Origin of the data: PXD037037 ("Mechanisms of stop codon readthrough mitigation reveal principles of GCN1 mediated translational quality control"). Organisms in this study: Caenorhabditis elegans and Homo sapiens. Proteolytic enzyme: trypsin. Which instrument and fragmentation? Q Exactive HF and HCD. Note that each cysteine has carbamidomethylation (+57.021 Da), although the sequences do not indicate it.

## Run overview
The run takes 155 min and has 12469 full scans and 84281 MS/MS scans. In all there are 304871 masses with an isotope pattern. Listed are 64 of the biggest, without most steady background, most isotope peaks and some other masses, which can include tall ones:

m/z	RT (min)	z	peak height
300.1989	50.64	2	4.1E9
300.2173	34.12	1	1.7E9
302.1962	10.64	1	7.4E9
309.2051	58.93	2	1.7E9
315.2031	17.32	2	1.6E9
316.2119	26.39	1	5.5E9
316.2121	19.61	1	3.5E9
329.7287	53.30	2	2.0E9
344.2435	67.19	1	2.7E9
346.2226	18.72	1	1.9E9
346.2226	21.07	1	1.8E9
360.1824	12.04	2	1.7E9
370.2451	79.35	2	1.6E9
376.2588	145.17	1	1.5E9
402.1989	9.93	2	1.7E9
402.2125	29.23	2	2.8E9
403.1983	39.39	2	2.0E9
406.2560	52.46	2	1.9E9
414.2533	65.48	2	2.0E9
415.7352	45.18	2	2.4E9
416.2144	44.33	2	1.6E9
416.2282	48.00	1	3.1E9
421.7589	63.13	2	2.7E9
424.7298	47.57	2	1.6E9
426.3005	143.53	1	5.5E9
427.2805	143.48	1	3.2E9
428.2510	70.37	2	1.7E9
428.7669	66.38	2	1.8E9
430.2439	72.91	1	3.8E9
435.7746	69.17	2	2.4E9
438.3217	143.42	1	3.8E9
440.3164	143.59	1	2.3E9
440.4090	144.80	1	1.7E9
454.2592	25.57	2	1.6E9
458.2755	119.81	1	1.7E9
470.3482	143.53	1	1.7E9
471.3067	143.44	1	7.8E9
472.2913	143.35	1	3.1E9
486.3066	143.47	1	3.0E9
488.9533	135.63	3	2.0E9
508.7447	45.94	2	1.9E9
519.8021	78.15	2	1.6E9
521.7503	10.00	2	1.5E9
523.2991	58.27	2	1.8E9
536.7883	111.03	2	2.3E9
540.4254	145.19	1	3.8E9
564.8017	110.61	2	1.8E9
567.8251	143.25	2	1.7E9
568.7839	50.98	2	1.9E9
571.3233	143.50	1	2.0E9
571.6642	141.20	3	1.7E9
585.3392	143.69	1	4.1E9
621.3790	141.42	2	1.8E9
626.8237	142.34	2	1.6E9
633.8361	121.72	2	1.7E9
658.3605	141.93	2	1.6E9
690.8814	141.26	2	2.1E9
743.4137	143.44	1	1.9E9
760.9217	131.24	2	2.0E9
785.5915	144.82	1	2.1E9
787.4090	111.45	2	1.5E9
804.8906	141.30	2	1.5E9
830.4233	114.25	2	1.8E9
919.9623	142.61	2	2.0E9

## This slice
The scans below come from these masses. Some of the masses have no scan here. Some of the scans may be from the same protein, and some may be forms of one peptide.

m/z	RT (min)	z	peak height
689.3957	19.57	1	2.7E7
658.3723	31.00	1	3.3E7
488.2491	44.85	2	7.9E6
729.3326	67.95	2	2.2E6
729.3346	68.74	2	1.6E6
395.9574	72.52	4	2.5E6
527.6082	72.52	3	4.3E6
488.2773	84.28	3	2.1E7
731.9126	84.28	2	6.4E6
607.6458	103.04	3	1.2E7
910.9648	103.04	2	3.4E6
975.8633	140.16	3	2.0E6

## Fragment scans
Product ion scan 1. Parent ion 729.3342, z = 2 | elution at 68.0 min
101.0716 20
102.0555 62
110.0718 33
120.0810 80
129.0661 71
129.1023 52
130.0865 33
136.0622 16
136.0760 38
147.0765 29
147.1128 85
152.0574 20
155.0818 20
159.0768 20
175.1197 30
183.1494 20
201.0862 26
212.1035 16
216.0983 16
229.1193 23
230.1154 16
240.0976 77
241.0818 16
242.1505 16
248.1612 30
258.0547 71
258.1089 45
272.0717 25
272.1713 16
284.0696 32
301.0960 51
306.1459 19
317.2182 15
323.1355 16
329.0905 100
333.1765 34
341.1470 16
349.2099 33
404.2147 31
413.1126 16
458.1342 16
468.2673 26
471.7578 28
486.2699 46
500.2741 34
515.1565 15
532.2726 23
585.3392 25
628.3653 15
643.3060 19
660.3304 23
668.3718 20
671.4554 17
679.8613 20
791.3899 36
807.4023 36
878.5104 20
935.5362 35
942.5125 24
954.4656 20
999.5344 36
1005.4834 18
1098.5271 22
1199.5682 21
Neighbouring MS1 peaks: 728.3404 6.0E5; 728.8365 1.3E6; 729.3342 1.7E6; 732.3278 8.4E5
Peak labels: 147.1128 -> y1 +K; 791.3899 -> y8; 1005.4834 -> y10 +DV; 159.0768 -> b2 +TG; 306.1459 -> b3 +F; 129.1023 -> y1-18; 130.0865 -> y1-17; 101.0716 -> Q immonium; 120.0810 -> F immonium
Plausible peptides:
1. TGFM[+15.9949]DVDGGSLQSK (90%)
From: FAD/NAD(P)-binding domain-containing protein (sqrd-1, O62133)

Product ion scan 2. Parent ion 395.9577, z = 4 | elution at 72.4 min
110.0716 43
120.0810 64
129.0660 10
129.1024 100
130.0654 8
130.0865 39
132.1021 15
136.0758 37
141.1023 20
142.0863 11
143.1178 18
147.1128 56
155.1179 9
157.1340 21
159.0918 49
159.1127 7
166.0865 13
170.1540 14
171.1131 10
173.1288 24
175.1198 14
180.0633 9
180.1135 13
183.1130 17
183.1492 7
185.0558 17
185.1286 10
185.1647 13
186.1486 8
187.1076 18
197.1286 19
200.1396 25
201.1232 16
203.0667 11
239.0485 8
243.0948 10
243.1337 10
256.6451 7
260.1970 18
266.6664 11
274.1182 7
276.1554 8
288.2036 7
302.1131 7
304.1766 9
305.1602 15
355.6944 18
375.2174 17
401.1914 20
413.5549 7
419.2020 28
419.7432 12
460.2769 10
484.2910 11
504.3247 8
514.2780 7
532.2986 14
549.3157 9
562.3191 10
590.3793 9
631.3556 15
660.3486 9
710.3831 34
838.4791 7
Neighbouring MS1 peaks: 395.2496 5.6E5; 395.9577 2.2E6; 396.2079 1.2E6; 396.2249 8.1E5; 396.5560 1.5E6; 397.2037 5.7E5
Peak labels: 147.1128 -> y1 +K; 276.1554 -> y2 +E; 256.6451 -> y4^2 +HV; 710.3831 -> y6 +PT; 355.6944 -> y6^2; 838.4791 -> y7 +K; 419.7432 -> y7^2; 562.3191 -> y9^2 +WV; 413.5549 -> y10^3 +D; 129.1024 -> y1-18; 130.0865 -> y1-17; 200.1396 -> a2; 110.0716 -> H immonium; 159.0918 -> W immonium
Plausible peptides:
1. NIDDWVKPTHVEK (99%)
From: Aldehyde dehydrogenase (alh-4, A0A486WWU7)

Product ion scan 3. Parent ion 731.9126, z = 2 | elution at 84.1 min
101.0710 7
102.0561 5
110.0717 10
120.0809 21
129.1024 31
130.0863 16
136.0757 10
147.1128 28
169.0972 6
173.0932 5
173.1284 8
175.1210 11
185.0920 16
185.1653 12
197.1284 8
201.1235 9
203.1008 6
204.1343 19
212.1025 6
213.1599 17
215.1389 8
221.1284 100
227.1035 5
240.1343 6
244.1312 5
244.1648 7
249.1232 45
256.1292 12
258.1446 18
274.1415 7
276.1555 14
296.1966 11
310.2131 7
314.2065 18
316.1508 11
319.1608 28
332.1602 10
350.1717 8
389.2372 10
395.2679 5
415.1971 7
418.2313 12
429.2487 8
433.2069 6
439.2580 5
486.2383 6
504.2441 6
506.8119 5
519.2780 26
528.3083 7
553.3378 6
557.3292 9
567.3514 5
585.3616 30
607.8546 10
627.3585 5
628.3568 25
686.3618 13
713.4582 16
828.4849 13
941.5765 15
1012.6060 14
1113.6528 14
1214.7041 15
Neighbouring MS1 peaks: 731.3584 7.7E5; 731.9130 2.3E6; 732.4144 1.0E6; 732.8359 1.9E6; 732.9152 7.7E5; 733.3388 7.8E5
Peak labels: 147.1128 -> y1 +K; 276.1555 -> y2 +E; 389.2372 -> y3 +I; 585.3616 -> y5 +PV; 713.4582 -> y6 +K; 828.4849 -> y7 +D; 941.5765 -> y8 +L; 1012.6060 -> y9 +A; 506.8119 -> y9^2; 1113.6528 -> y10 +T; 557.3292 -> y10^2; 1214.7041 -> y11 +T; 607.8546 -> y11^2; 249.1232 -> b2 +TF; 350.1717 -> b3 +T; 129.1024 -> y1-18; 130.0863 -> y1-17; 258.1446 -> y2-18; 567.3514 -> y5-18; 332.1602 -> b3-18; 433.2069 -> b4-18; 504.2441 -> b5-18; 221.1284 -> a2; 173.0932 -> internal-TA; 185.1653 -> internal-VI-28; 197.1284 -> internal-PV; 213.1599 -> internal-VI; 244.1312 -> internal-DK; 256.1292 -> internal-TTA-18; 274.1415 -> internal-TTA; 310.2131 -> internal-PVI; 439.2580 -> internal-PVIE; 102.0561 -> E immonium; 120.0809 -> F immonium
Plausible peptides:
1. TFTTALDKPVIEK (99%)
From: Aldehyde dehydrogenase (alh-4, A0A486WWU7)

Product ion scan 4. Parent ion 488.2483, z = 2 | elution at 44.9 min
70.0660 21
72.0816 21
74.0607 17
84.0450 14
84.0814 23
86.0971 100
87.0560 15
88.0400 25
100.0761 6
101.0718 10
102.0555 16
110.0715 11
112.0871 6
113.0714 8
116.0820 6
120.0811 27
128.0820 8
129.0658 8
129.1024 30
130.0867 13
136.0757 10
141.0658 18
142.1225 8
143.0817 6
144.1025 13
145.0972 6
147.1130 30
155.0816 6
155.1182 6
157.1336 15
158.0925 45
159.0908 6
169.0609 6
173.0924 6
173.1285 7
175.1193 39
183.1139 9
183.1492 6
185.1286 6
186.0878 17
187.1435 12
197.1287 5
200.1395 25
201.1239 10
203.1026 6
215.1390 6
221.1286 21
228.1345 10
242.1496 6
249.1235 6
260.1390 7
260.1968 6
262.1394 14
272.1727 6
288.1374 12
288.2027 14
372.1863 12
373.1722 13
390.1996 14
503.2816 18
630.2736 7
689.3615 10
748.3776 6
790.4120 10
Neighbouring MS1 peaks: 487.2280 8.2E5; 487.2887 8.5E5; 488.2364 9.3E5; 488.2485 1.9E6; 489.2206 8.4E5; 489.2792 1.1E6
Peak labels: 147.1130 -> y1 +K; 262.1394 -> y2 +D; 390.1996 -> y3 +Q; 503.2816 -> y4 +I; 689.3615 -> y5 +W; 790.4120 -> y6 +T; 186.0878 -> b2 +NA; 129.1024 -> y1-18; 130.0867 -> y1-17; 372.1863 -> y3-18; 373.1722 -> y3-17; 169.0609 -> b2-17; 87.0560 -> a1; 158.0925 -> a2; 74.0607 -> T immonium; 84.0450 -> Q-17 immonium; 84.0814 -> K-17 immonium; 86.0971 -> L/I immonium; 88.0400 -> D immonium; 101.0718 -> Q immonium; 159.0908 -> W immonium
Plausible peptides:
1. NATWIQDK (99%)
From: FAD/NAD(P)-binding domain-containing protein (sqrd-1, O62133)

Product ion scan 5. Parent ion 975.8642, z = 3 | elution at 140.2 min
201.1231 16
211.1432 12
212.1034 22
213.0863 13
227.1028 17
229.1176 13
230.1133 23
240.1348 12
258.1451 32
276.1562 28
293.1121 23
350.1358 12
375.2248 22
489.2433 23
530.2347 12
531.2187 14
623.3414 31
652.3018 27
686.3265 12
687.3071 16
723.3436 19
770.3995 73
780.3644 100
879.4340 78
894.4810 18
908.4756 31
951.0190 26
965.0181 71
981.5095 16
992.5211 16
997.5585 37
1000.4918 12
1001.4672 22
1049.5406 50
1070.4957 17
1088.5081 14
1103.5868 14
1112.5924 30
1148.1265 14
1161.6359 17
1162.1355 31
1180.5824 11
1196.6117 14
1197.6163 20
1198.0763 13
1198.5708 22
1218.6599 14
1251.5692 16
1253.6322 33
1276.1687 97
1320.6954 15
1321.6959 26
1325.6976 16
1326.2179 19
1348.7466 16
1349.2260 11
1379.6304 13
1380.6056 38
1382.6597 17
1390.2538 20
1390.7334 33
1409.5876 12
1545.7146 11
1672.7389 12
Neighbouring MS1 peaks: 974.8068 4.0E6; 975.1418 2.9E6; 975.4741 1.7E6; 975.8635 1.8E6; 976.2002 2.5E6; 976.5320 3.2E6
Peak labels: 276.1562 -> y2 +EK; 375.2248 -> y3 +V; 997.5585 -> y9; 1348.7466 -> y25^2; 230.1133 -> b2 +TQ; 1197.6163 -> b12; 770.3995 -> b15^2 +RAD; 908.4756 -> b17^2 +LY; 965.0181 -> b18^2 +I; 1112.5924 -> b21^2 +PPT; 1162.1355 -> b22^2 +V; 1218.6599 -> b23^2 +L; 1276.1687 -> b24^2 +D; 1325.6976 -> b25^2 +V; 1390.2538 -> b26^2 +E; 258.1451 -> y2-18; 212.1034 -> b2-18; 213.0863 -> b2-17; 1180.5824 -> b12-17; 1103.5868 -> b21-18^2; 623.3414 -> internal-PPTVLD
Plausible peptides:
1. TQGAVLIGGERDRADLYIPPTVLDVEK (90%)
From: Aldehyde dehydrogenase (alh-4, A0A486WWU7)

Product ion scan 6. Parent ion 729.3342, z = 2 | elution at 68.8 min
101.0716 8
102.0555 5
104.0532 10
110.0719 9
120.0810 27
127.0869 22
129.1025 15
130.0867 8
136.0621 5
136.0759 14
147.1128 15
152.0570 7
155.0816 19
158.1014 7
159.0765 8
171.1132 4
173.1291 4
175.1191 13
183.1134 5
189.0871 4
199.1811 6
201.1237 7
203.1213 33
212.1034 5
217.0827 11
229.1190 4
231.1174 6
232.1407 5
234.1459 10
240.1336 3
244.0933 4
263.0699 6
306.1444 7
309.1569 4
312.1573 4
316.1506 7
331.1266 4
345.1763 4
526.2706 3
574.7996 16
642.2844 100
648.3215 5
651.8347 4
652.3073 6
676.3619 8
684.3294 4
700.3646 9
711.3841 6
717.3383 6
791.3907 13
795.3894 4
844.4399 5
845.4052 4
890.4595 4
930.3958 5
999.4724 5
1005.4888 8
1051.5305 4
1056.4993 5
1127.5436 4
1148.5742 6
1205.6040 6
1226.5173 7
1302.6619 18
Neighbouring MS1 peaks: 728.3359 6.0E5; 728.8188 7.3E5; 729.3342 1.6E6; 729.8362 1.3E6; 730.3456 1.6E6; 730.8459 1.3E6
Same precursor as scan 1. Recurring here: that scan's b2, b3, y1, y8 and y10.
Peak labels: 147.1128 -> y1 +K; 234.1459 -> y2 +S; 676.3619 -> y7; 791.3907 -> y8 +D; 890.4595 -> y9 +V; 1005.4888 -> y10 +D; 159.0765 -> b2 +TG; 306.1444 -> b3 +F; 129.1025 -> y1-18; 130.0867 -> y1-17; 345.1763 -> y3-17; 101.0716 -> Q immonium; 104.0532 -> M immonium; 120.0810 -> F immonium
Plausible peptides:
1. TGFM[+15.9949]DVDGGSLQSK (99%)
From: FAD/NAD(P)-binding domain-containing protein (sqrd-1, O62133)

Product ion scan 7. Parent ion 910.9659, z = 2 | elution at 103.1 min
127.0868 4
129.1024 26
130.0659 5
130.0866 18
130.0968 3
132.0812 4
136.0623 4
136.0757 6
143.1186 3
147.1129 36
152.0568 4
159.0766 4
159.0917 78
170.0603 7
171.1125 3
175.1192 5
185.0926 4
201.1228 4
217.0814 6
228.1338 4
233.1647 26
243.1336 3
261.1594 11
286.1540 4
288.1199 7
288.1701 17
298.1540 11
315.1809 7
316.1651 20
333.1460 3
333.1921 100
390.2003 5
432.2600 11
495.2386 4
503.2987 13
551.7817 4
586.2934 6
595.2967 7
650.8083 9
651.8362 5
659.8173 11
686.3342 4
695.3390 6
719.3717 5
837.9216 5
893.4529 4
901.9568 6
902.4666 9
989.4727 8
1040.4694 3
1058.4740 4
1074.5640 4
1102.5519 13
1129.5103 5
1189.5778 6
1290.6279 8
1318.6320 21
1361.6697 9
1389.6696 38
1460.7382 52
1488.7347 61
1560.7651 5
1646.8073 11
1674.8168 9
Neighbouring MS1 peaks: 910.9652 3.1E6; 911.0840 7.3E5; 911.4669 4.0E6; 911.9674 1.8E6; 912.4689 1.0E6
Peak labels: 147.1129 -> y1 +K; 333.1921 -> y2 +W; 432.2600 -> y3 +V; 503.2987 -> y4 +A; 719.3717 -> y6 +SE; 651.8362 -> y11^2; 1560.7651 -> y13 +EE; 261.1594 -> b2 +FI; 390.2003 -> b3 +E; 989.4727 -> b8; 495.2386 -> b8^2; 1102.5519 -> b9 +L; 551.7817 -> b9^2; 1189.5778 -> b10 +S; 595.2967 -> b10^2; 1318.6320 -> b11 +E; 659.8173 -> b11^2; 1389.6696 -> b12 +A; 695.3390 -> b12^2; 1488.7347 -> b13 +V; 1674.8168 -> b14 +W; 837.9216 -> b14^2; 129.1024 -> y1-18; 130.0866 -> y1-17; 315.1809 -> y2-18; 316.1651 -> y2-17; 586.2934 -> b10-18^2; 650.8083 -> b11-18^2; 686.3342 -> b12-18^2; 233.1647 -> a2; 1074.5640 -> a9; 1290.6279 -> a11; 1361.6697 -> a12; 1460.7382 -> a13; 901.9568 -> precursor-18^2; 143.1186 -> internal-AV-28; 171.1125 -> internal-AV; 201.1228 -> internal-LS; 217.0814 -> internal-SE; 243.1336 -> internal-IE; 286.1540 -> internal-VW; 288.1199 -> internal-SEA; 159.0917 -> W immonium; 902.4666 -> precursor-18^2 13C
Plausible peptides:
1. FIEENREALSEAVWK (99%)
From: Aldehyde dehydrogenase (alh-4, A0A486WWU7)

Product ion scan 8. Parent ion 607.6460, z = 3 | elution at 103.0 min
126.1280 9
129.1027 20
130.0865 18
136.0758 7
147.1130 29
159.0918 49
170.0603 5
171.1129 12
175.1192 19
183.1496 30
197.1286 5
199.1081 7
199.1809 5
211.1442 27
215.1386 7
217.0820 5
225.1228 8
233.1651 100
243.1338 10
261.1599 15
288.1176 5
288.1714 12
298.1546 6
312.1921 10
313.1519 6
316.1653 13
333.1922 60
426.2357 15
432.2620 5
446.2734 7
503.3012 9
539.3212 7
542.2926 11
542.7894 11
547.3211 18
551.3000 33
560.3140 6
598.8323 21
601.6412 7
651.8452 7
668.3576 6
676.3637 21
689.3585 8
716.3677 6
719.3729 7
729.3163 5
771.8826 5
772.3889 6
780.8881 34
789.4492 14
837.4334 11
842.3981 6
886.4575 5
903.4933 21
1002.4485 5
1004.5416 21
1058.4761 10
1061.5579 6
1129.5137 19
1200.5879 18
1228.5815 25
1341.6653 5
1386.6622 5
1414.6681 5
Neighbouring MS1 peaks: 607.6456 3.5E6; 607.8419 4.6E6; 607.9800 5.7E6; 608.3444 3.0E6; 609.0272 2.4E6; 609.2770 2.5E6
Same neutral mass as scan 7, in a different charge state and at about the same time. The peaks in common include scan 7's b2, y1, y2, y3, y4, y6 and y11^2.
Peak labels: 147.1130 -> y1 +K; 333.1922 -> y2 +W; 432.2620 -> y3 +V; 503.3012 -> y4 +A; 719.3729 -> y6 +SE; 903.4933 -> y8 +AL; 651.8452 -> y11^2 +NRE; 716.3677 -> y12^2 +E; 780.8881 -> y13^2 +E; 837.4334 -> y14^2 +I; 261.1599 -> b2 +FI; 129.1027 -> y1-18; 130.0865 -> y1-17; 316.1653 -> y2-17; 771.8826 -> y13-18^2; 233.1651 -> a2; 601.6412 -> precursor-18^3; 171.1129 -> internal-AV; 215.1386 -> internal-IE-28; 217.0820 -> internal-SE; 225.1228 -> internal-IE-18; 243.1338 -> internal-IE; 288.1176 -> internal-SEA; 159.0918 -> W immonium; 772.3889 -> y13-18^2 13C
Plausible peptides:
1. FIEENREALSEAVWK (99%)
From: Aldehyde dehydrogenase (alh-4, A0A486WWU7)

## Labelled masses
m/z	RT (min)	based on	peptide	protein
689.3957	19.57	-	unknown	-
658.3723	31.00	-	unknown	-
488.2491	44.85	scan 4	NATWIQDK	sqrd-1
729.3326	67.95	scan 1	TGFM[+15.9949]DVDGGSLQSK	sqrd-1
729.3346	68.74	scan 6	TGFM[+15.9949]DVDGGSLQSK	sqrd-1
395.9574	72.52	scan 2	NIDDWVKPTHVEK	alh-4
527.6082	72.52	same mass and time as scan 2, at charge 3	NIDDWVKPTHVEK	alh-4
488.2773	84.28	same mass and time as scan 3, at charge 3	TFTTALDKPVIEK	alh-4
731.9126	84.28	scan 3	TFTTALDKPVIEK	alh-4
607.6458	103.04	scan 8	FIEENREALSEAVWK	alh-4
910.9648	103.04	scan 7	FIEENREALSEAVWK	alh-4
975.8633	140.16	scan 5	TQGAVLIGGERDRADLYIPPTVLDVEK	alh-4

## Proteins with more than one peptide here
- Scans 1, 4 and 6: 2 peptides of FAD/NAD(P)-binding domain-containing protein (sqrd-1, O62133). These scans cover residues 78-85 and 334-347 of its 471 residues.
- Scans 2, 3, 5, 7 and 8: 4 peptides of Aldehyde dehydrogenase (alh-4, A0A486WWU7). These scans cover residues 35-49, 76-101 and 300-326 of its 495 residues.